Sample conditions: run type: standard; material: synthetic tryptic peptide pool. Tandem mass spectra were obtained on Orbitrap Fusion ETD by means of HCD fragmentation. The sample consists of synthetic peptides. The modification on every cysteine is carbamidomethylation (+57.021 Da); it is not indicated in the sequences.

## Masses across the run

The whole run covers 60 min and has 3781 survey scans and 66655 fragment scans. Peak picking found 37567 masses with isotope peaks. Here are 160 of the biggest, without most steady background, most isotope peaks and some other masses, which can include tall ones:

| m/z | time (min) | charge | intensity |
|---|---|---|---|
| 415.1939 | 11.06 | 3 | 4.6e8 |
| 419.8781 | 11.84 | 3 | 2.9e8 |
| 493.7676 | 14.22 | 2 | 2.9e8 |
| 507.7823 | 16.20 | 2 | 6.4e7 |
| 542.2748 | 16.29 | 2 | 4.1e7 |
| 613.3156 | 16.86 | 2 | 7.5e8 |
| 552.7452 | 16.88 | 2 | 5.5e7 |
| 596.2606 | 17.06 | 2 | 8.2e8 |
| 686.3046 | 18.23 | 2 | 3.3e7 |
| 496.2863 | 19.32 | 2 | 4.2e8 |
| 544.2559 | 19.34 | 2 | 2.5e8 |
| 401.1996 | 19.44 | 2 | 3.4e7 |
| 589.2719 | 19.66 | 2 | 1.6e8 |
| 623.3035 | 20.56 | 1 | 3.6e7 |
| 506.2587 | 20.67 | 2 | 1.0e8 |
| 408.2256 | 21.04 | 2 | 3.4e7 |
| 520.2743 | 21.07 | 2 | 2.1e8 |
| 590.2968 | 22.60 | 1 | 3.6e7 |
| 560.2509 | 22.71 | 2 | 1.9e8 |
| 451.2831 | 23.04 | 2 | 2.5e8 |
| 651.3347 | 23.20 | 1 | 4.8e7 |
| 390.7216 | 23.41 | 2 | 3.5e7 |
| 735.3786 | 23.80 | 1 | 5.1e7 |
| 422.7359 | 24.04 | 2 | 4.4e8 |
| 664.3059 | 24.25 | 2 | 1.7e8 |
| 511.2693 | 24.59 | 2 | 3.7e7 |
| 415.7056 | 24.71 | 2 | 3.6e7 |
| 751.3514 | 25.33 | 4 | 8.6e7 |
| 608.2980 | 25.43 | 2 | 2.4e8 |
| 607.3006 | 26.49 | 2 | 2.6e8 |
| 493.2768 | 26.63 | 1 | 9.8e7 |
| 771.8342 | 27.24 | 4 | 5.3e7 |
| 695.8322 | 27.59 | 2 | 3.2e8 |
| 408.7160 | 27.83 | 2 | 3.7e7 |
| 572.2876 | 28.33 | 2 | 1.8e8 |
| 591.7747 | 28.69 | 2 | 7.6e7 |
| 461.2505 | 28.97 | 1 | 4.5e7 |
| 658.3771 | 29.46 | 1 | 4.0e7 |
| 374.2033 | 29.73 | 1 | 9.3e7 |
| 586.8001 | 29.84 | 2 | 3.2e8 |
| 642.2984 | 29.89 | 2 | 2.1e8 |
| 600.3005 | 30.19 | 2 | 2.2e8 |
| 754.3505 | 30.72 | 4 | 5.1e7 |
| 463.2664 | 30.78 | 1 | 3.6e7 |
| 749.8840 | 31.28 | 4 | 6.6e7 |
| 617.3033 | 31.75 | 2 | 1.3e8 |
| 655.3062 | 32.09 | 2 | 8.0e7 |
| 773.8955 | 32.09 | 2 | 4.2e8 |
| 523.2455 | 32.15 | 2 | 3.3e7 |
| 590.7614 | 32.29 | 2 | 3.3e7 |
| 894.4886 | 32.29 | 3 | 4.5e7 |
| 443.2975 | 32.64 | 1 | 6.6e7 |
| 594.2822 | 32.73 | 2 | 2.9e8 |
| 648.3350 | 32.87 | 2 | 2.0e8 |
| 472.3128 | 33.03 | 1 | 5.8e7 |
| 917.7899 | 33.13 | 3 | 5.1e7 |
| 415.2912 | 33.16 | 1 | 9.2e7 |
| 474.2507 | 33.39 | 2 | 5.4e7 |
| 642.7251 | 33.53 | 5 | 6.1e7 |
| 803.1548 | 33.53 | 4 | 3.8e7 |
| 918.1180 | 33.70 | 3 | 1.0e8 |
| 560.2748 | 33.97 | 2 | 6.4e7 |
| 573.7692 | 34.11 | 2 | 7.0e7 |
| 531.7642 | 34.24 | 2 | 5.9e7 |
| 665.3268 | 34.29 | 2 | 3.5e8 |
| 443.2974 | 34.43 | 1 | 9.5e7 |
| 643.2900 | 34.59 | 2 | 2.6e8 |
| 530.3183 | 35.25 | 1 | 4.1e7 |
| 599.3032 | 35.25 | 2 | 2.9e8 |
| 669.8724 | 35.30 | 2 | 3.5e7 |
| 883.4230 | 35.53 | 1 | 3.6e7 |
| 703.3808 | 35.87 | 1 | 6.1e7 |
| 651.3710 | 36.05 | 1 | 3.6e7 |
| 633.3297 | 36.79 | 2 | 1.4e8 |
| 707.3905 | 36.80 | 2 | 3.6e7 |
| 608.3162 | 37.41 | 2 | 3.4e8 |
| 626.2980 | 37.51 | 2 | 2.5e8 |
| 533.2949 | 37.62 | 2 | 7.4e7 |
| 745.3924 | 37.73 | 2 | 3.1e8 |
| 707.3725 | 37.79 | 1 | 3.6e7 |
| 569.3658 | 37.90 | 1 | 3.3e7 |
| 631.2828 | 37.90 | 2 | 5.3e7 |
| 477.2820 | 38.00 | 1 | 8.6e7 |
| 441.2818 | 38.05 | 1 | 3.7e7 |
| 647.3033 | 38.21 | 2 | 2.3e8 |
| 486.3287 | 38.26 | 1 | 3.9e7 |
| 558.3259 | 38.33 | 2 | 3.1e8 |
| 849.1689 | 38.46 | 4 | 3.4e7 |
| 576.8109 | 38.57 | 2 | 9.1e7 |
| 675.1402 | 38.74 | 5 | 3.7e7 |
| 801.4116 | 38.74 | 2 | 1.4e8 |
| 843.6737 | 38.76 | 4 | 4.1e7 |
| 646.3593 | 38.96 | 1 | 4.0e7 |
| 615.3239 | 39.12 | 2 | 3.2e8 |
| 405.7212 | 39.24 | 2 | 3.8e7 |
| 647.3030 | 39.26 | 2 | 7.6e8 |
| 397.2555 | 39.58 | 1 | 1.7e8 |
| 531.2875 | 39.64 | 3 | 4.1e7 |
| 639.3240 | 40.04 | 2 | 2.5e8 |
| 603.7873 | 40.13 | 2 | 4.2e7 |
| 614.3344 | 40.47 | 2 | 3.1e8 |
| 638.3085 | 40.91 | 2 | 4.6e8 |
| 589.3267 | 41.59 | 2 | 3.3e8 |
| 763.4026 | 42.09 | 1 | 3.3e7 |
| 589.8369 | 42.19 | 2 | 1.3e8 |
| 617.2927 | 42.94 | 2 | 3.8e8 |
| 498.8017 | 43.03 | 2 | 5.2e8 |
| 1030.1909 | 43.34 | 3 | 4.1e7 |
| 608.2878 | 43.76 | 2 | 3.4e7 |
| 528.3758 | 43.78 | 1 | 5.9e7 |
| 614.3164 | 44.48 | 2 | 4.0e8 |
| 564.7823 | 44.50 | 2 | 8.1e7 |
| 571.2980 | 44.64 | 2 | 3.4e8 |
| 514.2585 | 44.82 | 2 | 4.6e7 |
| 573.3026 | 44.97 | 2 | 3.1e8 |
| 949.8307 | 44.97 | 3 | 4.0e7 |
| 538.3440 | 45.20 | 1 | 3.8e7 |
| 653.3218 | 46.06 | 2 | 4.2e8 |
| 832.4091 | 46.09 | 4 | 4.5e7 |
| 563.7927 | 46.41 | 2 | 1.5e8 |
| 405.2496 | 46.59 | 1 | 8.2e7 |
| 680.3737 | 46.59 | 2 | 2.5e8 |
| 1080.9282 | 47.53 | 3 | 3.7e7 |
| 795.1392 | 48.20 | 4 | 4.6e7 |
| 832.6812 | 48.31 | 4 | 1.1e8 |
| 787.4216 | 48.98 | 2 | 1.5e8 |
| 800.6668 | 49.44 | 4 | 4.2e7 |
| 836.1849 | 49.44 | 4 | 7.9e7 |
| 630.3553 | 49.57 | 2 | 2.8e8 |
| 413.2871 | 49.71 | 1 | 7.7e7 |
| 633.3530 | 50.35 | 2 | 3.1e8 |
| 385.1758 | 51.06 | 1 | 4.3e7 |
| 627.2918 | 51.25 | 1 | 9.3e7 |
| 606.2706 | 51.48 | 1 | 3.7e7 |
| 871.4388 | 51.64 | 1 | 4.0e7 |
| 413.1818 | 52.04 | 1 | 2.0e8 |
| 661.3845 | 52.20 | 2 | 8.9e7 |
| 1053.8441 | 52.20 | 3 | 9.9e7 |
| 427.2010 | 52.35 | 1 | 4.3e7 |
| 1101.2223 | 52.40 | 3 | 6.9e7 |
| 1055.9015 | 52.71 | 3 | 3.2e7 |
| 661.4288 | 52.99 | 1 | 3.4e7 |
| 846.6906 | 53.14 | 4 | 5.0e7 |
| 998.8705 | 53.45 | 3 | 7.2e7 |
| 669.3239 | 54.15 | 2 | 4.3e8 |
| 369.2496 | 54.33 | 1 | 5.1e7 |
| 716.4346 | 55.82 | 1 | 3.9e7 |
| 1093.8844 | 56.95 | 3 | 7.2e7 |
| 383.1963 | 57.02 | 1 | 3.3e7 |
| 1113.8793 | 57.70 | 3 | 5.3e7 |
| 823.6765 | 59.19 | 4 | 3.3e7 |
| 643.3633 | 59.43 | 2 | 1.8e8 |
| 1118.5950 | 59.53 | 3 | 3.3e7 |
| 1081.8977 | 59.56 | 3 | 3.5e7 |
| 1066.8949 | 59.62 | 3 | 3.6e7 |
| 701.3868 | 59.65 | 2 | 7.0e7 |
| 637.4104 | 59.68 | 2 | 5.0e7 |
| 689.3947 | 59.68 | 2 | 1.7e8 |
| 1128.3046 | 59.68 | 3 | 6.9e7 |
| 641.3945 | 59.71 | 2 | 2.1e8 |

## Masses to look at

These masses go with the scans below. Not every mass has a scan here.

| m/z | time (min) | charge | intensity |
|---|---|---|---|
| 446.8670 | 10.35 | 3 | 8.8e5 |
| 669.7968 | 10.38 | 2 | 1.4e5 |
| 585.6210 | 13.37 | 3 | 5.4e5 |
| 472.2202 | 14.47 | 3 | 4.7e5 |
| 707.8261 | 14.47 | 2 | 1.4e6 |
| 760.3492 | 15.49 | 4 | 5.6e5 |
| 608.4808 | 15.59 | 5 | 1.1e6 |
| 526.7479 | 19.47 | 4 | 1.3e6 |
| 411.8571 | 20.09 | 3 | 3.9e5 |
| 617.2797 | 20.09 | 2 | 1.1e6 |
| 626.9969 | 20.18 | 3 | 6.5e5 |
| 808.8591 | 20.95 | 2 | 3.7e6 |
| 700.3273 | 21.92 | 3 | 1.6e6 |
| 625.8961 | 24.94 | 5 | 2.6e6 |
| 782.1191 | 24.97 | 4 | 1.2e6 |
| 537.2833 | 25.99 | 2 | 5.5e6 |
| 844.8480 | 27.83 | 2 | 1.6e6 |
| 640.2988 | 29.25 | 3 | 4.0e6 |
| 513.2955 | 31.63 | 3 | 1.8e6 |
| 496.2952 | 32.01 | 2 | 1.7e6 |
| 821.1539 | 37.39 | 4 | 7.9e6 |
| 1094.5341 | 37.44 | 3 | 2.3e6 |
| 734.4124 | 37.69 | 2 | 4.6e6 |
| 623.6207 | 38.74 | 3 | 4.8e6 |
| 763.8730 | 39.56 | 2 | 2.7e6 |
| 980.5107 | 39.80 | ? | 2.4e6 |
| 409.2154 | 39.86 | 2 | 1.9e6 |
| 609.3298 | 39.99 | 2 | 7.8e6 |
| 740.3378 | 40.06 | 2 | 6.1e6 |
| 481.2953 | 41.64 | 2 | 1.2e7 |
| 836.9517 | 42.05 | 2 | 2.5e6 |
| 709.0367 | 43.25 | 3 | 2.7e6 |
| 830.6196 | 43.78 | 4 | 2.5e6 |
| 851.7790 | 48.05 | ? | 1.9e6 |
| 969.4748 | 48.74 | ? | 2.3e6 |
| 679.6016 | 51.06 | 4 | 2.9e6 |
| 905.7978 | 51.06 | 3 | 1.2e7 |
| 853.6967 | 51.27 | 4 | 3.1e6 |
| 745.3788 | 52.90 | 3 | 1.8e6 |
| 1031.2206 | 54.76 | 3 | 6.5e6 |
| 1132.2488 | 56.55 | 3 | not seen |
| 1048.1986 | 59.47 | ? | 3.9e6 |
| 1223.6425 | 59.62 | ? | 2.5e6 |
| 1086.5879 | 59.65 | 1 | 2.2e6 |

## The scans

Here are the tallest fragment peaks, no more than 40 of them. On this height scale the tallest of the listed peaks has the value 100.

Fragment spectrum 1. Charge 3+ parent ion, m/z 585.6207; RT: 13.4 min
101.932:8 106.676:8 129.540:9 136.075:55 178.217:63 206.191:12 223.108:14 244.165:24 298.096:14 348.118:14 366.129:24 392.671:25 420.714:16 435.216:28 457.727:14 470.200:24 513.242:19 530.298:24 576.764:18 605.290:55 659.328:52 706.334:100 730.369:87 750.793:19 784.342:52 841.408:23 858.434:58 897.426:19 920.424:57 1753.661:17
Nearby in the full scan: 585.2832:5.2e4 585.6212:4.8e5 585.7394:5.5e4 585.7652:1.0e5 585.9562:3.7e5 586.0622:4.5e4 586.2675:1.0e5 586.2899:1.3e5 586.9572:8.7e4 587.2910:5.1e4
First choice: CHKTGEALQAESQAPK (0.90)
Assignments: y2+ (244.165); b2+ (298.096); b7++ (392.671); y8-H2O++ (420.714); b9++ (513.242); y5+ (530.298); y6+ (659.328); y7+ (730.369); b7+ (784.342); y8-NH3+ (841.408); y8+ (858.434); b8+ (897.426)

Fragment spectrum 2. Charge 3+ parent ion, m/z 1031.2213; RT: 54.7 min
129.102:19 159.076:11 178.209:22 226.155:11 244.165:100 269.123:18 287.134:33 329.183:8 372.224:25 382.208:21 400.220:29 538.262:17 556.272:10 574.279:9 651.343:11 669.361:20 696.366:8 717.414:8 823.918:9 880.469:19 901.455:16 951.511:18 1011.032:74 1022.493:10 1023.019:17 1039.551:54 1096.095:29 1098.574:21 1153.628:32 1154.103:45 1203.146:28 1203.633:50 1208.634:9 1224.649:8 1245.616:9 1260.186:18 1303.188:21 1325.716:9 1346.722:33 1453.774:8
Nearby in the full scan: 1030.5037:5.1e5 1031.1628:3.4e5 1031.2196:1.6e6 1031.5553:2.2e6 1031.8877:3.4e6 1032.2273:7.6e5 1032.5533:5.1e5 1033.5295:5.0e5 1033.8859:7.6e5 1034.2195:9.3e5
First choice: SAAGLSSLVDLGPPLMEKQVFAYSTATIPK (0.99)
Assignments: y1-H2O+ (129.102); b2+ (159.076); y2-H2O+ (226.155); y2+ (244.165); b4-H2O+ (269.123); b4+ (287.134); int AGLS (329.183); a5+ (372.224); b5-H2O+ (382.208); b5+ (400.220); b7-H2O+ (556.272); b7+ (574.279); b8-H2O+ (669.361); int PPLMEK (696.366); y7+ (717.414); y8+ (880.469); b10+ (901.455); y9+ (951.511); y18++ (1011.032); y19++ (1039.551); y20++ (1096.095); y10+ (1098.574); y21++ (1153.628); y22++ (1203.146); y22++ 13C (1203.633); y24++ (1303.188); y12+ (1325.716); y25++ (1346.722); y13+ (1453.774)

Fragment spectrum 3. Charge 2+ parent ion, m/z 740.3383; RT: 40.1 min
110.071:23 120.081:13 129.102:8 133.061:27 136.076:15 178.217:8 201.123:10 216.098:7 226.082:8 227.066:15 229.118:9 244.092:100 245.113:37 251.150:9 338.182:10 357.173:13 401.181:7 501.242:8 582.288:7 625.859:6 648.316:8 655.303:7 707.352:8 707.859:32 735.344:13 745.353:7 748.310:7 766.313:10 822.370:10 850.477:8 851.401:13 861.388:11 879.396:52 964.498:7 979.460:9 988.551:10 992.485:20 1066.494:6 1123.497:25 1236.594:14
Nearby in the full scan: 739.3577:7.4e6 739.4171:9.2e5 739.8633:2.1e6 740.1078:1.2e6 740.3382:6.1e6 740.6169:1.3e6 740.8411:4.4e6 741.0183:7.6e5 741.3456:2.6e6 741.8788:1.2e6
First choice: DQLGSSFYSHLPE (0.99)
Assignments: H immonium (110.071); F immonium (120.081); Y immonium (136.076); a2+ (216.098); b2-H2O+ (226.082); b2-NH3+ (227.066); b2+ (244.092); y2+ (245.113); int HL (251.150); int SHL (338.182); b3+ (357.173); b5+ (501.242); y5+ (582.288); b7+ (735.344); y6+ (745.353); y8+ (979.460); y9+ (1066.494); y10+ (1123.497); y11+ (1236.594)

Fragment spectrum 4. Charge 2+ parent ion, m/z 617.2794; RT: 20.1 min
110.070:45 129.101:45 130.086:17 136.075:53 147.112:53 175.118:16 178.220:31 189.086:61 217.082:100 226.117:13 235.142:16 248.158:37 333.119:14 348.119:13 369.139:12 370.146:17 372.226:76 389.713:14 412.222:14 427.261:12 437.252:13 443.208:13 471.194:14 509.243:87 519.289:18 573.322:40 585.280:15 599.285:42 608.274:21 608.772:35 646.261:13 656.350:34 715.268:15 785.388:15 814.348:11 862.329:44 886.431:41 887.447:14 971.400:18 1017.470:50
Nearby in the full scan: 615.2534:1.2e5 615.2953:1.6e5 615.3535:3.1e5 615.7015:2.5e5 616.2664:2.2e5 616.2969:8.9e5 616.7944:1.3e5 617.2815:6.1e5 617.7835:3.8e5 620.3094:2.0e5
First choice: SEMTEHFPQK (0.99)
Assignments: H immonium (110.070); y1-H2O+ (129.101); y1-NH3+ (130.086); y1+ (147.112); a2+ (189.086); b2+ (217.082); int PQ (226.117); b3+ (348.119); y3+ (372.226); b8-H2O++ (471.194); y8++ (509.243); y4+ (519.289); parent-H2O++ (608.274); parent-NH3++ (608.772); y5+ (656.350); b6+ (715.268); y6+ (785.388); b7+ (862.329); y7+ (886.431); y7+ 13C (887.447); y8+ (1017.470)

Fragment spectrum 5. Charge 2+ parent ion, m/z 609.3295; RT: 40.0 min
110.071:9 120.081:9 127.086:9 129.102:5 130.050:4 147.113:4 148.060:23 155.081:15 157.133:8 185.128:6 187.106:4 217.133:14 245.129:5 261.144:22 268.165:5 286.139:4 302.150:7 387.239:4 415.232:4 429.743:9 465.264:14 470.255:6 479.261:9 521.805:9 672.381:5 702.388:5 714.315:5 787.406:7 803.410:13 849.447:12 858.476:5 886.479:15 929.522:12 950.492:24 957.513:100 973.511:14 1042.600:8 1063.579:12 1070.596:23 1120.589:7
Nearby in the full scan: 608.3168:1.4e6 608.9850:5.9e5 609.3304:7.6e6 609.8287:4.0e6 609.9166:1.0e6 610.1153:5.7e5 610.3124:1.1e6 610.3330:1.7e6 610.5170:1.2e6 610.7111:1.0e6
First choice: GPLTFRDVAIE (0.99)
Assignments: F immonium (120.081); a2+ (127.086); y1-H2O+ (130.050); y1+ (148.060); b2+ (155.081); int AI-CO (157.133); int AI (185.128); y2+ (261.144); b3+ (268.165); int DVA (286.139); b9-H2O++ (470.255); b9++ (479.261); b6+ (672.381); b7+ (787.406); y7+ (849.447); a8+ (858.476); b8+ (886.479); a9+ (929.522); y8+ (950.492); b9+ (957.513); a10+ (1042.600); y9+ (1063.579); b10+ (1070.596)

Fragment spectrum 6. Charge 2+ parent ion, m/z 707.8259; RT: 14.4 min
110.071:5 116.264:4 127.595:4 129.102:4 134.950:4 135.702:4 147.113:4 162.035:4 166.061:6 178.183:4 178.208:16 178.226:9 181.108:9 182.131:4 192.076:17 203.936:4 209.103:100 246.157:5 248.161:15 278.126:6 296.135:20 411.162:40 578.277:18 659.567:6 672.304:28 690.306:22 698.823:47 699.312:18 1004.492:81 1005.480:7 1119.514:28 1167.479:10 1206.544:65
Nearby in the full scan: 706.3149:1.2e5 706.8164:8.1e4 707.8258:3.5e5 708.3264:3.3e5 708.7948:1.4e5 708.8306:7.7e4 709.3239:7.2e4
First choice: AHSDPESLGGTDTK (0.99)
Assignments: H immonium (110.071); y1-H2O+ (129.102); y1+ (147.113); a2+ (181.108); b2+ (209.103); y2+ (248.161); b3-H2O+ (278.126); b3+ (296.135); b4+ (411.162); y6+ (578.277); y13++ (672.304); parent-H2O++ (698.823); parent-NH3++ (699.312); y10+ (1004.492); y10+ 13C (1005.480); y11+ (1119.514); b12+ (1167.479); y12+ (1206.544)

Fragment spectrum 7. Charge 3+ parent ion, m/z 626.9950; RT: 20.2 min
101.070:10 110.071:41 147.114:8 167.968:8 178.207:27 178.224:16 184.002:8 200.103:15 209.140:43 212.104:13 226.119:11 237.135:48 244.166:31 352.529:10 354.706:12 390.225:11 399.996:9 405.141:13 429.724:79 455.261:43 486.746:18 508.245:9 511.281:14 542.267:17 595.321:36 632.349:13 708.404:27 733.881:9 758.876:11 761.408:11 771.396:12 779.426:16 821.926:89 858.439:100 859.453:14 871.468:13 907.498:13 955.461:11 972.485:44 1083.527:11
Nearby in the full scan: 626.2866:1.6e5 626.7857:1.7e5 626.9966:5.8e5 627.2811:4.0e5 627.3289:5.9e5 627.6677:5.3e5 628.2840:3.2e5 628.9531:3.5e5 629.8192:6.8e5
First choice: HVTSLGLAQNPENQSRK (0.99)
Assignments: Q immonium (101.070); H immonium (110.071); y1+ (147.114); int AQ (200.103); a2+ (209.140); int NP (212.104); b2+ (237.135); b7++ (354.706); b8++ (390.225); y7++ (429.724); y8++ (486.746); b10++ (511.281); y9-NH3++ (542.267); b6+ (595.321); y5+ (632.349); b7+ (708.404); y14++ (771.396); b8+ (779.426); y15++ (821.926); y7+ (858.439); y7+ 13C (859.453); y16++ (871.468); b9+ (907.498); y8-NH3+ (955.461); y8+ (972.485); y9-NH3+ (1083.527)

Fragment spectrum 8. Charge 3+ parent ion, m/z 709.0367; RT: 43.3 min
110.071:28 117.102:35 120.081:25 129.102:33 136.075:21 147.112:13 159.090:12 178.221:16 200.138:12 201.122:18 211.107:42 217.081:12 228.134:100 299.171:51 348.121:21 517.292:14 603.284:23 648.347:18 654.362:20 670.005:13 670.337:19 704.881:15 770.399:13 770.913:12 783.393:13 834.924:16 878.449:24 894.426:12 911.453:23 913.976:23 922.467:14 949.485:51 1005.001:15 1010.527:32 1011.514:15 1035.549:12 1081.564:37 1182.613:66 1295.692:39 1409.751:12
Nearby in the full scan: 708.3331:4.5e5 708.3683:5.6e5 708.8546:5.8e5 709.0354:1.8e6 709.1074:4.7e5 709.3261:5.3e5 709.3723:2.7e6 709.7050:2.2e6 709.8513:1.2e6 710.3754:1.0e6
First choice: VQAASEMLLTAVQEHGAKLE (0.99)
Assignments: H immonium (110.071); a2+ (200.138); b2-NH3+ (211.107); int SE (217.081); b2+ (228.134); b3+ (299.171); int SEM (348.121); y5+ (517.292); y12++ (648.347); y6+ (654.362); y13++ (704.881); y14++ (770.399); y14++ 13C (770.913); y7+ (783.393); y15++ (834.924); y16++ (878.449); y8-NH3+ (894.426); y8+ (911.453); y17++ (913.976); y18++ (949.485); y19-NH3++ (1005.001); y9+ (1010.527); y9+ 13C (1011.514); y10+ (1081.564); y11+ (1182.613); y12+ (1295.692)

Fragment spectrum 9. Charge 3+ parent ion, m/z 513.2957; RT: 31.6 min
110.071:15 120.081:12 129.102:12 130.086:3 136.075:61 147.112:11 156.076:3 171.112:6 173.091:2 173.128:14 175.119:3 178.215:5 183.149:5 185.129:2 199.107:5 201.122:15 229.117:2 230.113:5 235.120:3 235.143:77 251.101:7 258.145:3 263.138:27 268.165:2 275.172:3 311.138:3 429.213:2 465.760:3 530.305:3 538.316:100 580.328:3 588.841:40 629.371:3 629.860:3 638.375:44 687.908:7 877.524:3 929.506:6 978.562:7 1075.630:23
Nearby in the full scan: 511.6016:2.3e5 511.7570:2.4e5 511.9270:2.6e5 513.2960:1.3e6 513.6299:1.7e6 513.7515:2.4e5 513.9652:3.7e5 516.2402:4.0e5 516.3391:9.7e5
First choice: YVVTPTYARLVQK (0.99)
Assignments: y1-H2O+ (129.102); y1-NH3+ (130.086); Y immonium (136.075); y1+ (147.112); int TP-CO (171.112); int VT-CO (173.128); int TP (199.107); int VT (201.122); a2+ (235.143); y2-NH3+ (258.145); b2+ (263.138); y2+ (275.172); y9++ (538.316); y10-NH3++ (580.328); y10++ (588.841); y11-H2O++ (629.371); y11-NH3++ (629.860); y11++ (638.375); y12++ (687.908); y7+ (877.524); y8+ (978.562); y9+ (1075.630)

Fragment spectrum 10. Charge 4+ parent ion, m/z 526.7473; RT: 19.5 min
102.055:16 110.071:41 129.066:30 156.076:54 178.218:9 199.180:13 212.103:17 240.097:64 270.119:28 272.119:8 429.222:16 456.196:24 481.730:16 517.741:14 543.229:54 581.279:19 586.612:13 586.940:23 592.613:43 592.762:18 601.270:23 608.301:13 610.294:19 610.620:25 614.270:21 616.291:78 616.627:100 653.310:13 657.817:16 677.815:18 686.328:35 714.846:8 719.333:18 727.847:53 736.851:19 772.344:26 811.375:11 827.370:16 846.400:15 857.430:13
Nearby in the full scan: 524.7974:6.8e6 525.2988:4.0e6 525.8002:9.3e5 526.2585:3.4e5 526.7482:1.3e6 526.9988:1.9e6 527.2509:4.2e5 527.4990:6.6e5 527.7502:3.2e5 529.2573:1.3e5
First choice: EQAGRGPNQSHGIGTASWNH (0.90)
Assignments: a1+ (102.055); H immonium (110.071); int AG (129.066); y1+ (156.076); int PN (212.103); b2-H2O+ (240.097); y2+ (270.119); y4++ (272.119); y3+ (456.196); y4+ (543.229); b6-H2O+ (581.279); y17+++ (592.613); b12-H2O++ (601.270); b12++ (610.294); y5+ (614.270); y18+++ (616.291); y18+++ 13C (616.627); b13-H2O++ (657.817); b14-H2O++ (686.328); b15-H2O++ (736.851); y7+ (772.344)

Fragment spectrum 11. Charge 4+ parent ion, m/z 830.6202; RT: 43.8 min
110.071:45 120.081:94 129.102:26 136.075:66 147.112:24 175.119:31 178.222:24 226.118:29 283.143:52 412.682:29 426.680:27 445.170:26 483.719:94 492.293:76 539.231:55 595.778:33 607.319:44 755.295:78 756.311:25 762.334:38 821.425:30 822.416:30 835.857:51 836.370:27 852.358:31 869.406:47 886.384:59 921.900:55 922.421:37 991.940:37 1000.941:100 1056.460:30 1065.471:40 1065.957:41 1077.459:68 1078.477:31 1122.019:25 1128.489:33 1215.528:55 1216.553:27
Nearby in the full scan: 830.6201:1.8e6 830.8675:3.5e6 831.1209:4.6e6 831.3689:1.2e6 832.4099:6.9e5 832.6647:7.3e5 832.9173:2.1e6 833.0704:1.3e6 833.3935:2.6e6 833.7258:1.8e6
First choice: FYFHCPPQLEGTATFGNHSSGDFDDGFLR (0.99)
Assignments: H immonium (110.071); F immonium (120.081); Y immonium (136.075); y1+ (175.119); int PQ (226.118); a2+ (283.143); b6++ (426.680); int FHC (445.170); y8-H2O++ (483.719); y4+ (492.293); b8++ (539.231); b9++ (595.778); y5+ (607.319); b5+ (755.295); y14++ (762.334); y15++ (835.857); y15++ 13C (836.370); b6+ (852.358); y7+ (869.406); y16++ (886.384); y17++ (921.900); y19-H2O++ (991.940); y19++ (1000.941); y20-H2O++ (1056.460); y20++ (1065.471); y20++ 13C (1065.957); b8+ (1077.459); b8+ 13C (1078.477); y21++ (1122.019); y10+ (1128.489); y11+ (1215.528)

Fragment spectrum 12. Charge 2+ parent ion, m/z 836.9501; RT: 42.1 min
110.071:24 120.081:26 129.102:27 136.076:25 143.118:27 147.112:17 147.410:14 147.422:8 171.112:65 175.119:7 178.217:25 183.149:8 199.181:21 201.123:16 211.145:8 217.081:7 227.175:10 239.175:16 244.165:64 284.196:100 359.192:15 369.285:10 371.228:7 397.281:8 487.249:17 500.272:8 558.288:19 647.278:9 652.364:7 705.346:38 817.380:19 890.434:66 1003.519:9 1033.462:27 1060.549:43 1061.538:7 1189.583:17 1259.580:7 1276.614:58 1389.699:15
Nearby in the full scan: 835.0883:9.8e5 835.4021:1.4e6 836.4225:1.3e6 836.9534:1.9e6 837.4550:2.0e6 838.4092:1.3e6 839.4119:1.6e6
First choice: AVLISEGLGQFAQDPK (0.99)
Assignments: F immonium (120.081); y1-H2O+ (129.102); a2+ (143.118); y1+ (147.112); b2+ (171.112); int LI-CO (199.181); int IS (201.123); int SE (217.081); int LI (227.175); y2+ (244.165); b3+ (284.196); y3+ (359.192); a4+ (369.285); b4+ (397.281); y4+ (487.249); y5+ (558.288); b7-H2O+ (652.364); y8+ (890.434); y9+ (1003.519); y10+ (1060.549); y10+ 13C (1061.538); y11+ (1189.583); y12-NH3+ (1259.580); y12+ (1276.614); y13+ (1389.699)

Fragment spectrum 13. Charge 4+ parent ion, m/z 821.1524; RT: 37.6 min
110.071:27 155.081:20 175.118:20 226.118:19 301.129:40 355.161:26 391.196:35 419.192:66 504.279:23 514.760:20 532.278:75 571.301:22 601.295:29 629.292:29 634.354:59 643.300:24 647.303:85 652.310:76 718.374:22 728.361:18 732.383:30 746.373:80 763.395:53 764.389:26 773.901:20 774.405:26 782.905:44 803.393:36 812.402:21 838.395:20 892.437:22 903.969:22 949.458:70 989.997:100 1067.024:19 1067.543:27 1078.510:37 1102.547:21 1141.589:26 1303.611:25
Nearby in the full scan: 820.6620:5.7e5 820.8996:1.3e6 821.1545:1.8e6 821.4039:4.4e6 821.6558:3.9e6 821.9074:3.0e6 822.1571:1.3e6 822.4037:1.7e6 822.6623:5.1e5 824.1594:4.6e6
First choice: HYLSEELRLPPQTLEGDPGAEGEEGTTTVR (0.90)
Assignments: H immonium (110.071); int PG (155.081); y1+ (175.118); int PQ (226.118); b2+ (301.129); int PGAE (355.161); b8++ (514.760); b9++ (571.301); y6+ (634.354); y13-H2O++ (643.300); y13++ (652.310); b12++ (732.383); y7-NH3+ (746.373); y7+ (763.395); y7+ 13C (764.389); b13-H2O++ (773.901); b13-NH3++ (774.405); b13++ (782.905); y8+ (892.437); b15++ (903.969); y9+ (949.458); b17++ (989.997); b19++ (1067.024); b19++ 13C (1067.543); y10+ (1078.510); b20++ (1102.547); b9+ (1141.589); y13+ (1303.611)

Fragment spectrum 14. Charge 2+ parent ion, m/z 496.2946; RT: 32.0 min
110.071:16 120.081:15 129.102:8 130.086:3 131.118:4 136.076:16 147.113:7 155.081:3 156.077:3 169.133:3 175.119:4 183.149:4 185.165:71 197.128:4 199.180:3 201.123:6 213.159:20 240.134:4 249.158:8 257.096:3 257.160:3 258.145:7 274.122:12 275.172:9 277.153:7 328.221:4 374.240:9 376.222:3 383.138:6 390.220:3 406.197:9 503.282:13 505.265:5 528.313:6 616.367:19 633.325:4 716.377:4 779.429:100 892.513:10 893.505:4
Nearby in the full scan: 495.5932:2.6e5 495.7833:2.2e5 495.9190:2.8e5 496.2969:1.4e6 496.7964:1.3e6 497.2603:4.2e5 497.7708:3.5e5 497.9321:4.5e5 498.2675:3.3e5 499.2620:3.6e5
First choice: VIYLEVQK (0.99)
Assignments: y1-H2O+ (129.102); y1-NH3+ (130.086); Y immonium (136.076); y1+ (147.113); a2+ (185.165); b2+ (213.159); int IY-CO (249.158); y2-H2O+ (257.160); y2-NH3+ (258.145); y2+ (275.172); int IY (277.153); y3+ (374.240); b3+ (376.222); y6++ (390.220); int YLE (406.197); y4+ (503.282); int YLEV (505.265); y5+ (616.367); y6+ (779.429); y7+ (892.513); y7+ 13C (893.505)

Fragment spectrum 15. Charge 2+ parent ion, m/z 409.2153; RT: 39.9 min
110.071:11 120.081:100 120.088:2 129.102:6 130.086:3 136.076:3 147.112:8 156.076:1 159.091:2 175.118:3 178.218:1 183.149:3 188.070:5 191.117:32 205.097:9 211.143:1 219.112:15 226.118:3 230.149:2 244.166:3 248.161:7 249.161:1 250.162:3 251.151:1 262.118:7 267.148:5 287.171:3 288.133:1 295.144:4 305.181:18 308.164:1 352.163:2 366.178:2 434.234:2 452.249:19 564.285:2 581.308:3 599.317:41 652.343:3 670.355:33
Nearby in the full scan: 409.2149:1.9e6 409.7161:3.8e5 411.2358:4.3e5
First choice: FAFFGTK (0.99)
Assignments: F immonium (120.081); y1-H2O+ (129.102); y1-NH3+ (130.086); y1+ (147.112); a2+ (191.117); int FG (205.097); b2+ (219.112); y2-H2O+ (230.149); y2+ (248.161); y2+ 13C (249.161); int FF-CO (267.148); y3-H2O+ (287.171); int FF (295.144); y3+ (305.181); int FFG (352.163); b3+ (366.178); y4-H2O+ (434.234); y4+ (452.249); y5-H2O+ (581.308); y5+ (599.317); y6-H2O+ (652.343); y6+ (670.355)

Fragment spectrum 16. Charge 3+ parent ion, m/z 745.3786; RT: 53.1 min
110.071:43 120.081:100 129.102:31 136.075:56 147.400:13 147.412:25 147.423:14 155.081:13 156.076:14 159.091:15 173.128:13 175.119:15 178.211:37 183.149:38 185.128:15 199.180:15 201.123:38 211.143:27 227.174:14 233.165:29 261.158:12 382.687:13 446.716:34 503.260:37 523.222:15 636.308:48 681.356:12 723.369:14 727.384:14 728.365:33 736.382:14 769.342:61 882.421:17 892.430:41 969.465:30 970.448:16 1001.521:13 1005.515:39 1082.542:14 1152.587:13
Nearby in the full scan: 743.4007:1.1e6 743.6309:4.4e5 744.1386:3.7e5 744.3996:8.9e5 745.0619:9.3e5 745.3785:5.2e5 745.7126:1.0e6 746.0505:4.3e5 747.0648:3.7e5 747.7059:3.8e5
First choice: HDAAQLQQLFLSLGLEENAH (0.99)
Assignments: H immonium (110.071); F immonium (120.081); y1+ (156.076); int LS-CO (173.128); int LS (201.123); int LF-CO (233.165); int LF (261.158); b7++ (382.687); b8++ (446.716); b9++ (503.260); b5+ (523.222); b6+ (636.308); y13-NH3++ (727.384); y7+ (769.342); y8+ (882.421); b8+ (892.430); y9+ (969.465); b9+ (1005.515); y10+ (1082.542); b10+ (1152.587)

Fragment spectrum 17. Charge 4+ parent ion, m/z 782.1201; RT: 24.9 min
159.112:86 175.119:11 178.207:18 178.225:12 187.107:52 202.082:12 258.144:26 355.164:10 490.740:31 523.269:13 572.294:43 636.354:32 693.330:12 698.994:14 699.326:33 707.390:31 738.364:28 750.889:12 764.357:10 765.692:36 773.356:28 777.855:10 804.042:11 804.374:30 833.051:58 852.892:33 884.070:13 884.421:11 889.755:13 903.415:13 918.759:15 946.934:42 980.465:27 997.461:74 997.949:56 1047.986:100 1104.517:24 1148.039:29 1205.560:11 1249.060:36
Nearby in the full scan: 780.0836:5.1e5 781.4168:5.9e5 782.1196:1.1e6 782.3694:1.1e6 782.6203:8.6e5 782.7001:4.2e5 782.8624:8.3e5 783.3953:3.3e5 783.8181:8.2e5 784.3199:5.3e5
First choice: SVANSGLSDSLTTSTPRPSN[+0.9840]GDSPSHPYHR (0.85)
Assignments: a2+ (159.112); y1+ (175.119); b2+ (187.107); int NS (202.082); b3+ (258.144); b4-NH3+ (355.164); y8++ (490.740); y4+ (572.294); y19+++ (698.994); b8-NH3+ (699.326); y21+++ (765.692); parent-NH3++++ (777.855); y22+++ (804.042); y14++ (804.374); y23+++ (833.051); y15++ (852.892); b27+++ (884.421); y25+++ (889.755); y16++ (903.415); y26+++ (918.759); y17++ (946.934); y8+ (980.465); y18++ (997.461); y18++ 13C (997.949); y19++ (1047.986); y20++ (1104.517); y21++ (1148.039); y22++ (1205.560); y23++ (1249.060)

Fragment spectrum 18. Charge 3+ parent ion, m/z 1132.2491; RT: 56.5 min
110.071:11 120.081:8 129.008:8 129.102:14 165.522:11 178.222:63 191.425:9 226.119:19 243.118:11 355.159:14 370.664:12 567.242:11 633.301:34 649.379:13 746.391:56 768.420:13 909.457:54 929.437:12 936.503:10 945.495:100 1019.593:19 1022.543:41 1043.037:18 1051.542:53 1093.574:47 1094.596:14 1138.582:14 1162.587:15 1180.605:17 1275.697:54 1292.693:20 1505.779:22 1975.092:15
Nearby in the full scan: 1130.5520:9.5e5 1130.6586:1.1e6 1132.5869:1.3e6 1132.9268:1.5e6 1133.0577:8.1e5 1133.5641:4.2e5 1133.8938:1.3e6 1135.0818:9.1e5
First choice: [-17.0265]-QAEIAHLYIASLPDPQEATACLELKFNQIK (0.90)
Assignments: H immonium (110.071); F immonium (120.081); y1-H2O+ (129.102); int PQ (226.119); int PQE (355.159); int PDPQE (567.242); b6+ (633.301); y5+ (649.379); b7+ (746.391); y13++ (768.420); b8+ (909.457); y16-H2O++ (936.503); y16++ (945.495); y8+ (1019.593); b9+ (1022.543); b20-H2O++ (1043.037); y18++ (1051.542); b10+ (1093.574); b10+ 13C (1094.596); b11-H2O+ (1162.587); b11+ (1180.605); b12-H2O+ (1275.697); y10+ (1292.693); b14+ (1505.779)

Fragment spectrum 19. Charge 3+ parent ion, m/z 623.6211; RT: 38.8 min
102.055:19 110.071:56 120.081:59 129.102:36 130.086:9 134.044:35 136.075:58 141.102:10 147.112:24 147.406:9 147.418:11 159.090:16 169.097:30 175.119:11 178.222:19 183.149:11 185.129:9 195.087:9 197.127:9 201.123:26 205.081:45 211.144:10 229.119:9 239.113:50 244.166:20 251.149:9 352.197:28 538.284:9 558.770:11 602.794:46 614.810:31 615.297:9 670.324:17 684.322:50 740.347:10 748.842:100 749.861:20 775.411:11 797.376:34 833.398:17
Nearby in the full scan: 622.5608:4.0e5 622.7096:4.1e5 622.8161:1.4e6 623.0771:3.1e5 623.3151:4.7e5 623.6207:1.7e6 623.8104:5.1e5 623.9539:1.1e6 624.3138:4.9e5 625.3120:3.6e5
First choice: THLYFLHYEYEPAAD (0.99)
Assignments: E immonium (102.055); H immonium (110.071); F immonium (120.081); y1+ (134.044); Y immonium (136.075); int PA-CO (141.102); int PA (169.097); y2+ (205.081); b2+ (239.113); int HL (251.149); b3+ (352.197); b9++ (602.794); b10++ (684.322); b11++ (748.842); b6+ (775.411); b12++ (797.376)

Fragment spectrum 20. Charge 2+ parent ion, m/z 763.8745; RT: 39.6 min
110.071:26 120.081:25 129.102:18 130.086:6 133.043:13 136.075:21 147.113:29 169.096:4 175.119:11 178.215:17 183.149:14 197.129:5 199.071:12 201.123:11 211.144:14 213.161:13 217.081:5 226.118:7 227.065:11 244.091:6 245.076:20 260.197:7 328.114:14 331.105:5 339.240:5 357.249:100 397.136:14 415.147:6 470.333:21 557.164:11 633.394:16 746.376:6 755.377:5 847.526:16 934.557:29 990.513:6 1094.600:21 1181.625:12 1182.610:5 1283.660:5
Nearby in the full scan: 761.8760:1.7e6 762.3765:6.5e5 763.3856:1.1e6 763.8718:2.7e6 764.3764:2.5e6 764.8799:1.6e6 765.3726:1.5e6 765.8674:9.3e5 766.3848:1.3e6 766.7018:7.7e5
First choice: EDTSCSTIYLPLK (0.99)
Assignments: y1-H2O+ (129.102); y1-NH3+ (130.086); C(cam) immonium (133.043); Y immonium (136.075); y1+ (147.113); int LP-CO (183.149); int LP (211.144); a2+ (217.081); b2-H2O+ (227.065); b2+ (245.076); y2+ (260.197); b3-H2O+ (328.114); y3-H2O+ (339.240); y3+ (357.249); b4-H2O+ (415.147); y4+ (470.333); y5+ (633.394); y7+ (847.526); y8+ (934.557); y9+ (1094.600); y10+ (1181.625); y10+ 13C (1182.610)

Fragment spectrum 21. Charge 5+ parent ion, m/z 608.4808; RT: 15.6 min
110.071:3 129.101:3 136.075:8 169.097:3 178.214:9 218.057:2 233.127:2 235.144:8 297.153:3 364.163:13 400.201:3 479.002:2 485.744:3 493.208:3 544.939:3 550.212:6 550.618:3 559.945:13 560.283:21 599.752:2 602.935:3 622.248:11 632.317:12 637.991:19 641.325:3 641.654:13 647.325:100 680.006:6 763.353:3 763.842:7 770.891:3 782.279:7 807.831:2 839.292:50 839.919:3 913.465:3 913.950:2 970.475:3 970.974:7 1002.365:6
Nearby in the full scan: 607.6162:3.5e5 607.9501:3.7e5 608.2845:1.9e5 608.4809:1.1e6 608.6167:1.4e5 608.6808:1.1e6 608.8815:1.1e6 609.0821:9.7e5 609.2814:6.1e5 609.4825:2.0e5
First choice: YVHSSLHRHIISHSGNNPYGCEECGK (0.90)
Assignments: H immonium (110.071); y1-H2O+ (129.101); Y immonium (136.075); int GC (218.057); a2+ (235.144); y3+ (364.163); b3+ (400.201); y4+ (493.208); y9++ (550.212); y5+ (622.248); b17+++ (647.325); y6+ (782.279); y7+ (839.292); b16++ (913.465); b17++ (970.475); b17++ 13C (970.974); y8+ (1002.365)

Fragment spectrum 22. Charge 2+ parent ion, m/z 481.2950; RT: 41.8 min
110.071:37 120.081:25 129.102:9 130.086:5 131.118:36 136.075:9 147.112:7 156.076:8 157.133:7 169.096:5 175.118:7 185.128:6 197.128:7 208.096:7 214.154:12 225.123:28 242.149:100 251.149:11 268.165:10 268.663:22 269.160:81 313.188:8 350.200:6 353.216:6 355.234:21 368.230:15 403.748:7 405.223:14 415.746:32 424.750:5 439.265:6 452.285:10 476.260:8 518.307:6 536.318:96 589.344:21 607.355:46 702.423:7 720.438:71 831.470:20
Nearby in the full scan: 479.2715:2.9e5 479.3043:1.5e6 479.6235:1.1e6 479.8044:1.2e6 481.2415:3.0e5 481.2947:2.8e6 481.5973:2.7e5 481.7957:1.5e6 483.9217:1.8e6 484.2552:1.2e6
First choice: IQLAPAVHL (0.99)
Assignments: H immonium (110.071); int LA-CO (157.133); int AP (169.096); int LA (185.128); a2+ (214.154); b2-NH3+ (225.123); b2+ (242.149); y2-H2O+ (251.149); int PAV (268.165); y5++ (268.663); y2+ (269.160); int QLA (313.188); int LAPA (353.216); b3+ (355.234); y3+ (368.230); int PAVH (405.223); b8++ (415.746); y8++ (424.750); y4+ (439.265); y5+ (536.318); y6+ (607.355); y7+ (720.438); y8-NH3+ (831.470)

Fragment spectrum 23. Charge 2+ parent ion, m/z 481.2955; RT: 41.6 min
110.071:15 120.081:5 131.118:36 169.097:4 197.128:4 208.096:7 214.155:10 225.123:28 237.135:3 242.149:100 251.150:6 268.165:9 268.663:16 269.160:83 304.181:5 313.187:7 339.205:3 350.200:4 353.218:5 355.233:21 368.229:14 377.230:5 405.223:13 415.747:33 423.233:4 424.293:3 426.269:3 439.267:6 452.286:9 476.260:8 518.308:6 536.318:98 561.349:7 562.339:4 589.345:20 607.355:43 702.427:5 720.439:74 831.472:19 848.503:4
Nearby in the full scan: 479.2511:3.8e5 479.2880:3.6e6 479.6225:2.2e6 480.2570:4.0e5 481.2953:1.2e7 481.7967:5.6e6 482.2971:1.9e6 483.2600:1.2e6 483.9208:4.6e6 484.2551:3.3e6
Same precursor as scan 22 and at about the same time. Shared peaks include that scan's b8++, y2+, y3+, y4+, y5+, y5++, y6+ and y7+.
First choice: IQLAPAVHL (0.99)
Assignments: H immonium (110.071); int AP (169.097); a2+ (214.155); b2-NH3+ (225.123); int VH (237.135); b2+ (242.149); y2-H2O+ (251.150); int PAV (268.165); y5++ (268.663); y2+ (269.160); y6++ (304.181); int QLA (313.187); int APAV (339.205); int LAPA (353.218); b3+ (355.233); y3+ (368.229); int PAVH (405.223); b8++ (415.747); b4+ (426.269); y4+ (439.267); y5+ (536.318); y6+ (607.355); y7+ (720.439); y8-NH3+ (831.472); y8+ (848.503)

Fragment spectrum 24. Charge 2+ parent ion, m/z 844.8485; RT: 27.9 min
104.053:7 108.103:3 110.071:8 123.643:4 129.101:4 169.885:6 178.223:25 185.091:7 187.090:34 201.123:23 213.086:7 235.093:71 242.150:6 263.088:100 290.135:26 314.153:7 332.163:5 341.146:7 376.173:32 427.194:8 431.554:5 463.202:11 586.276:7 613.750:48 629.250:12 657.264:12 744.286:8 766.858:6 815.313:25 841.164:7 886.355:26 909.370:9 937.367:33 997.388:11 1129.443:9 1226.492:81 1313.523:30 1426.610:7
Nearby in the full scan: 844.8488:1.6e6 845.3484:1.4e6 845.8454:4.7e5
First choice: MMLSPDQAADSDHPSS (0.99)
Assignments: M immonium (104.053); H immonium (110.071); int SP (185.091); int LS (201.123); int PD (213.086); a2+ (235.093); b2+ (263.088); y3+ (290.135); int MLS-H2O (314.153); int MLS (332.163); int PDQ (341.146); b3+ (376.173); y4+ (427.194); b4+ (463.202); y12++ (613.750); y6+ (629.250); y13++ (657.264); y7+ (744.286); y8+ (815.313); y9+ (886.355); y10-NH3+ (997.388); y11+ (1129.443); y12+ (1226.492); y13+ (1313.523); y14+ (1426.610)

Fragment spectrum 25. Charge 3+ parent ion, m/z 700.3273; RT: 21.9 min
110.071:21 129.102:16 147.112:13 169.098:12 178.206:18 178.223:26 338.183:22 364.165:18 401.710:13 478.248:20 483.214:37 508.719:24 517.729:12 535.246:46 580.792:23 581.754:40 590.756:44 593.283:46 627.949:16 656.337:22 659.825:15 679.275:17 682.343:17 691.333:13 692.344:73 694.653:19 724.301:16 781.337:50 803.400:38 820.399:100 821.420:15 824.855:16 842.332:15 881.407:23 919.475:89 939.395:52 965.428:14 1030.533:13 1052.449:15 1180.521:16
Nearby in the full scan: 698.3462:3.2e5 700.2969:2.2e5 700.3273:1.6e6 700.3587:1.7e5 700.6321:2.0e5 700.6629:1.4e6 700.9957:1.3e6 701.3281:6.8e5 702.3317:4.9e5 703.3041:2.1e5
First choice: PEHCLSGPSSQVQVDTTEK (0.99)
Assignments: H immonium (110.071); y1-H2O+ (129.102); y1+ (147.112); b3+ (364.165); y7-H2O++ (401.710); y4+ (478.248); b9++ (483.214); b10-H2O++ (517.729); b11-H2O++ (581.754); b11++ (590.756); y5+ (593.283); y12++ (659.825); y6+ (692.344); parent-NH3+++ (694.653); b6+ (724.301); b7+ (781.337); y7-NH3+ (803.400); y7+ (820.399); y8+ (919.475); b9+ (965.428); y9-NH3+ (1030.533); b10+ (1052.449); b11+ (1180.521)

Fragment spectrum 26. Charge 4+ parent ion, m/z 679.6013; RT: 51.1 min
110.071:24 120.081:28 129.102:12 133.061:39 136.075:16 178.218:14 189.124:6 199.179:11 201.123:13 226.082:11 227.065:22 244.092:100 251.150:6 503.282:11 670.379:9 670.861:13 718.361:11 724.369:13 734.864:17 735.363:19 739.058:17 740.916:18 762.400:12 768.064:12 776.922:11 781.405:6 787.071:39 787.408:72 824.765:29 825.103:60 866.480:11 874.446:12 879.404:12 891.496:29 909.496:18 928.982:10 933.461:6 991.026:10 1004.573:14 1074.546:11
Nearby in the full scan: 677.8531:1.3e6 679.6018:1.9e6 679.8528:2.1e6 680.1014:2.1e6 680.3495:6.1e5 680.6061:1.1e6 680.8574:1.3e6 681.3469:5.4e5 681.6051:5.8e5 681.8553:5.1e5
First choice: DQLGSSFYSHLPELHIFQIKGEIG (0.90)
Assignments: H immonium (110.071); F immonium (120.081); Y immonium (136.075); y2+ (189.124); b2-H2O+ (226.082); b2-NH3+ (227.065); b2+ (244.092); int HL (251.150); y5+ (503.282); y19+++ (739.058); y13++ (740.916); y20+++ (768.064); y21+++ (787.071); y21+++ 13C (787.408); y22+++ (824.765); y22+++ 13C (825.103); y8+ (891.496); y16++ (909.496); y17++ (991.026); y9+ (1004.573)

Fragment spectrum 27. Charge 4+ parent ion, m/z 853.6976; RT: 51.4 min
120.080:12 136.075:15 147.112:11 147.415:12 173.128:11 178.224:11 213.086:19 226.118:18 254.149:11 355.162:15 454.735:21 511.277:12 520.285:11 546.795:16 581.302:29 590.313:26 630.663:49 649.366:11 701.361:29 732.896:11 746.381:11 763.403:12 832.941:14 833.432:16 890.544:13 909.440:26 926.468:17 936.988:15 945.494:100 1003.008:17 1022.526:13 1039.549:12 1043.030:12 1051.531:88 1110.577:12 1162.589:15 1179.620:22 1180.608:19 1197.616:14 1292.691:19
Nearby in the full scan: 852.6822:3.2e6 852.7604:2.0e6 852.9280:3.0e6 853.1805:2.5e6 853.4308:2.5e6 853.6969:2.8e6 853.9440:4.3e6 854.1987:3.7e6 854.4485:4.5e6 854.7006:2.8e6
Against scan 18, the neutral mass is about 17.04 Da heavier. Recurring here: that scan's y5+, y10+, y16++ and y18++. Moved by the same mass: scan 18's b11+ to 1197.616.
First choice: QAEIAHLYIASLPDPQEATACLELKFNQIK (0.90)
Assignments: F immonium (120.080); Y immonium (136.075); y1+ (147.112); int PD (213.086); int PQ (226.118); int PQE (355.162); b8-H2O++ (454.735); b9-H2O++ (511.277); b9++ (520.285); b10-H2O++ (546.795); b11-H2O++ (590.313); y16+++ (630.663); y5+ (649.366); y18+++ (701.361); y12++ (732.896); b7-NH3+ (746.381); b7+ (763.403); y14++ (832.941); y14++ 13C (833.432); y7+ (890.544); b8-NH3+ (909.440); b8+ (926.468); y16-NH3++ (936.988); y16++ (945.494); y17++ (1003.008); b9-NH3+ (1022.526); b9+ (1039.549); y18-NH3++ (1043.030); y18++ (1051.531); b10+ (1110.577); b11-H2O+ (1179.620); b11-NH3+ (1180.608); b11+ (1197.616); y10+ (1292.691)

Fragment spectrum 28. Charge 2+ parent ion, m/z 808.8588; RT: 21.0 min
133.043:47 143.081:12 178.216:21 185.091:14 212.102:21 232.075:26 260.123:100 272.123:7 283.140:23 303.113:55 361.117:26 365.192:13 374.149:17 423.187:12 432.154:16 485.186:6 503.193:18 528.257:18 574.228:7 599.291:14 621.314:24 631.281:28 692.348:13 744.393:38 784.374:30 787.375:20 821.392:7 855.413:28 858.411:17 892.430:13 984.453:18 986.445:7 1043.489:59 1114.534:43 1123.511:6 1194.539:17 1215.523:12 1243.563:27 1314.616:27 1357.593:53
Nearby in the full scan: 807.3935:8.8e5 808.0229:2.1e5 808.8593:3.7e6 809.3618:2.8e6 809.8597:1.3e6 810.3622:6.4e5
First choice: AACAEAGQAGVHAYPSG (0.99)
Assignments: C(cam) immonium (133.043); b2+ (143.081); int PS (185.091); int AC (232.075); y3+ (260.123); int AEA (272.123); b3+ (303.113); int CAE (361.117); int AGVH (365.192); b4+ (374.149); y4+ (423.187); int ACAE (432.154); b5-H2O+ (485.186); b5+ (503.193); b6+ (574.228); y6+ (631.281); y8+ (787.375); y9+ (858.411); b11+ (986.445); y11+ (1043.489); y12+ (1114.534); b12+ (1123.511); b13+ (1194.539); y13+ (1243.563); y14+ (1314.616); b14+ (1357.593)

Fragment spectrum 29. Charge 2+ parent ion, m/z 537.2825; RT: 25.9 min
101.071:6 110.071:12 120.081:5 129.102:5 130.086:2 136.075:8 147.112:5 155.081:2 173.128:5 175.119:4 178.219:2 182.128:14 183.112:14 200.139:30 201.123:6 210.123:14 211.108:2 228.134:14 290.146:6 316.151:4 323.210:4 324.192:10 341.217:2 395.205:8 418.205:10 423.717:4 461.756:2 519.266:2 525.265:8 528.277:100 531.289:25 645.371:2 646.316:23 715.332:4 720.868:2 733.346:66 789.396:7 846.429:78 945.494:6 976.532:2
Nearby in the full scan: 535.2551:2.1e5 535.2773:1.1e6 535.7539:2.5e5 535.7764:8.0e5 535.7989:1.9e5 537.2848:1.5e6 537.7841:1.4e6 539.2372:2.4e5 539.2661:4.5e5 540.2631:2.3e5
First choice: QVLSDLQRD (0.99)
Assignments: a1+ (101.071); int LS-CO (173.128); int LS-H2O (183.112); a2+ (200.139); int LS (201.123); b2-H2O+ (210.123); b2-NH3+ (211.108); b2+ (228.134); y2+ (290.146); int LSD (316.151); b3-H2O+ (323.210); b3-NH3+ (324.192); b3+ (341.217); y3+ (418.205); y7++ (423.717); b8-H2O++ (461.756); b5-H2O+ (525.265); parent-H2O++ (528.277); y4+ (531.289); y5+ (646.316); y6-H2O+ (715.332); y6+ (733.346); y7+ (846.429); y8+ (945.494)

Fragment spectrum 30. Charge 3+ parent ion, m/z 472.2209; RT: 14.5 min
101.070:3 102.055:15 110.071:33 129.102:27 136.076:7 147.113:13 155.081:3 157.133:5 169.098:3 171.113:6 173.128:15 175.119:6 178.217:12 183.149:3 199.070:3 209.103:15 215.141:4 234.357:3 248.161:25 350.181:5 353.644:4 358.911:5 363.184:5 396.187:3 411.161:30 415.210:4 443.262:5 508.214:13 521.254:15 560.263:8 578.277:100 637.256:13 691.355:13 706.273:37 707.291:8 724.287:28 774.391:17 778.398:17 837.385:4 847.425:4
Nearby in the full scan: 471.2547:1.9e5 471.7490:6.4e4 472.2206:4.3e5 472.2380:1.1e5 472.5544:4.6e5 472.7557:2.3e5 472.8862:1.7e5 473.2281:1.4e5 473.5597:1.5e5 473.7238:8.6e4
Same neutral mass as scan 6, in a different charge state and at about the same time. Recurring here: that scan's b2+, b4+, y1+, y2+ and y6+.
First choice: AHSDPESLGGTDTK (0.99)
Assignments: E immonium (102.055); H immonium (110.071); y1-H2O+ (129.102); y1+ (147.113); int LG (171.113); b2+ (209.103); y2+ (248.161); b7-H2O++ (353.644); y3+ (363.184); b4+ (411.161); b5+ (508.214); y5+ (521.254); y11++ (560.263); y6+ (578.277); b6+ (637.256); y7+ (691.355); b7-H2O+ (706.273); b7+ (724.287); y8+ (778.398); b8+ (837.385)

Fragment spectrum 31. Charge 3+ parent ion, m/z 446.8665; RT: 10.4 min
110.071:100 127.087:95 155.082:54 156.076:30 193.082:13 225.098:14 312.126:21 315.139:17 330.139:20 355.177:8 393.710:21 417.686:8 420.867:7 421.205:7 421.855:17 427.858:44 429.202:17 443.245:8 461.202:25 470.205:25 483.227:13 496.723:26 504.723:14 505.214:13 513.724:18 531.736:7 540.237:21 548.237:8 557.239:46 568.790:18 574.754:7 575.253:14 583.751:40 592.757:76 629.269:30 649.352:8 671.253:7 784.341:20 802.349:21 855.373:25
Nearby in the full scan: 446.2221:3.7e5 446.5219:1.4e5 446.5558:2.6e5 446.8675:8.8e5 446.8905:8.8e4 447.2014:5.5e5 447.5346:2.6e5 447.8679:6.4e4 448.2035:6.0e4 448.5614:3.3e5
First choice: GPASSHCQLAHSS (0.99)
Assignments: H immonium (110.071); a2+ (127.087); b2+ (155.082); y2+ (193.082); int SH (225.098); y3-H2O+ (312.126); y3+ (330.139); y12+++ (427.858); b9-NH3++ (461.202); y8++ (470.205); b10-NH3++ (496.723); y9-H2O++ (504.723); y9++ (513.724); y10-H2O++ (548.237); y10++ (557.239); y11-H2O++ (583.751); y11++ (592.757); y7-H2O+ (784.341); y7+ (802.349)

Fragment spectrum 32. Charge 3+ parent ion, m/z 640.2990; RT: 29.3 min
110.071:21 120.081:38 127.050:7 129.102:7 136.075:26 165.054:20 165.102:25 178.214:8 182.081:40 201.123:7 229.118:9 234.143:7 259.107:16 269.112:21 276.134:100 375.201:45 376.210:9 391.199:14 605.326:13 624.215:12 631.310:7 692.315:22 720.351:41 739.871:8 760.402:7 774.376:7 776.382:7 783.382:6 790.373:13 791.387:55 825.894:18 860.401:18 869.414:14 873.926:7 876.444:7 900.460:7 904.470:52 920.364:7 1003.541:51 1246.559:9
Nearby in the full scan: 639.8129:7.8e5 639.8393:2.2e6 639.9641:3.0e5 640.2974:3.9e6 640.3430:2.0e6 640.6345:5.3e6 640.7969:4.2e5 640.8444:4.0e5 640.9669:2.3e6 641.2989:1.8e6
First choice: GDGPCHPAAGVNIHPVASY (0.99)
Assignments: H immonium (110.071); Y immonium (136.075); y1+ (182.081); y2+ (269.112); b6+ (624.215); b14++ (692.315); b16++ (790.373); b17++ (825.894); b18-H2O++ (860.401); b18++ (869.414); y17++ (873.926); y8+ (900.460); b10+ (920.364); b13+ (1246.559)

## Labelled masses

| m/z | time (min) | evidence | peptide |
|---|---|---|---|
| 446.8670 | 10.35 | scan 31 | GPASSHCQLAHSS |
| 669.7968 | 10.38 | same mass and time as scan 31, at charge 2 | GPASSHCQLAHSS |
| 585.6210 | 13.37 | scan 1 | CHKTGEALQAESQAPK |
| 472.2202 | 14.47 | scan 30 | AHSDPESLGGTDTK |
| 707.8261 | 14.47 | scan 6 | AHSDPESLGGTDTK |
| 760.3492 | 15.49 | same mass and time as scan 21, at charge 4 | YVHSSLHRHIISHSGNNPYGCEECGK |
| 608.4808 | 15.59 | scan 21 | YVHSSLHRHIISHSGNNPYGCEECGK |
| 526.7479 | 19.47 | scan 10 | EQAGRGPNQSHGIGTASWNH |
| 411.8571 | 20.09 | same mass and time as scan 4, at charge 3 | SEMTEHFPQK |
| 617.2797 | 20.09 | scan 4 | SEMTEHFPQK |
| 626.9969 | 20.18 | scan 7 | HVTSLGLAQNPENQSRK |
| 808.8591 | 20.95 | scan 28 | AACAEAGQAGVHAYPSG |
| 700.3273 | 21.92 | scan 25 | PEHCLSGPSSQVQVDTTEK |
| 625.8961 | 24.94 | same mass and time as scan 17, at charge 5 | SVANSGLSDSLTTSTPRPSN[+0.9840]GDSPSHPYHR |
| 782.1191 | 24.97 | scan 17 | SVANSGLSDSLTTSTPRPSN[+0.9840]GDSPSHPYHR |
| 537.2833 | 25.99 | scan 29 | QVLSDLQRD |
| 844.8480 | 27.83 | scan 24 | MMLSPDQAADSDHPSS |
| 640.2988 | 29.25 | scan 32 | GDGPCHPAAGVNIHPVASY |
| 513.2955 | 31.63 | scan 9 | YVVTPTYARLVQK |
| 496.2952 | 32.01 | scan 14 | VIYLEVQK |
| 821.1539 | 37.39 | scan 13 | HYLSEELRLPPQTLEGDPGAEGEEGTTTVR |
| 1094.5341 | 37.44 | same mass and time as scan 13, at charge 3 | HYLSEELRLPPQTLEGDPGAEGEEGTTTVR |
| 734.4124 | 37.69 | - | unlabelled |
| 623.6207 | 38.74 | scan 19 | THLYFLHYEYEPAAD |
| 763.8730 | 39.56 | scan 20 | EDTSCSTIYLPLK |
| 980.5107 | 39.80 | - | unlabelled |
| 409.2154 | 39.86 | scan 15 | FAFFGTK |
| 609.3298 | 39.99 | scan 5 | GPLTFRDVAIE |
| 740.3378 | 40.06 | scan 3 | DQLGSSFYSHLPE |
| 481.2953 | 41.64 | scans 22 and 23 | IQLAPAVHL |
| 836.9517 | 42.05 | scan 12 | AVLISEGLGQFAQDPK |
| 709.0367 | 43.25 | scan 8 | VQAASEMLLTAVQEHGAKLE |
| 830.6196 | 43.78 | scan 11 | FYFHCPPQLEGTATFGNHSSGDFDDGFLR |
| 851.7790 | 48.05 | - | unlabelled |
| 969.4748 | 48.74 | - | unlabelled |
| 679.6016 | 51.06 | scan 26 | DQLGSSFYSHLPELHIFQIKGEIG |
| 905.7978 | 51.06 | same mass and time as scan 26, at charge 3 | DQLGSSFYSHLPELHIFQIKGEIG |
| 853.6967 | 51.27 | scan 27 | QAEIAHLYIASLPDPQEATACLELKFNQIK |
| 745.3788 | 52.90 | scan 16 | HDAAQLQQLFLSLGLEENAH |
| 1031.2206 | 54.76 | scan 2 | SAAGLSSLVDLGPPLMEKQVFAYSTATIPK |
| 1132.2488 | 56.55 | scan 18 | [-17.0265]-QAEIAHLYIASLPDPQEATACLELKFNQIK |
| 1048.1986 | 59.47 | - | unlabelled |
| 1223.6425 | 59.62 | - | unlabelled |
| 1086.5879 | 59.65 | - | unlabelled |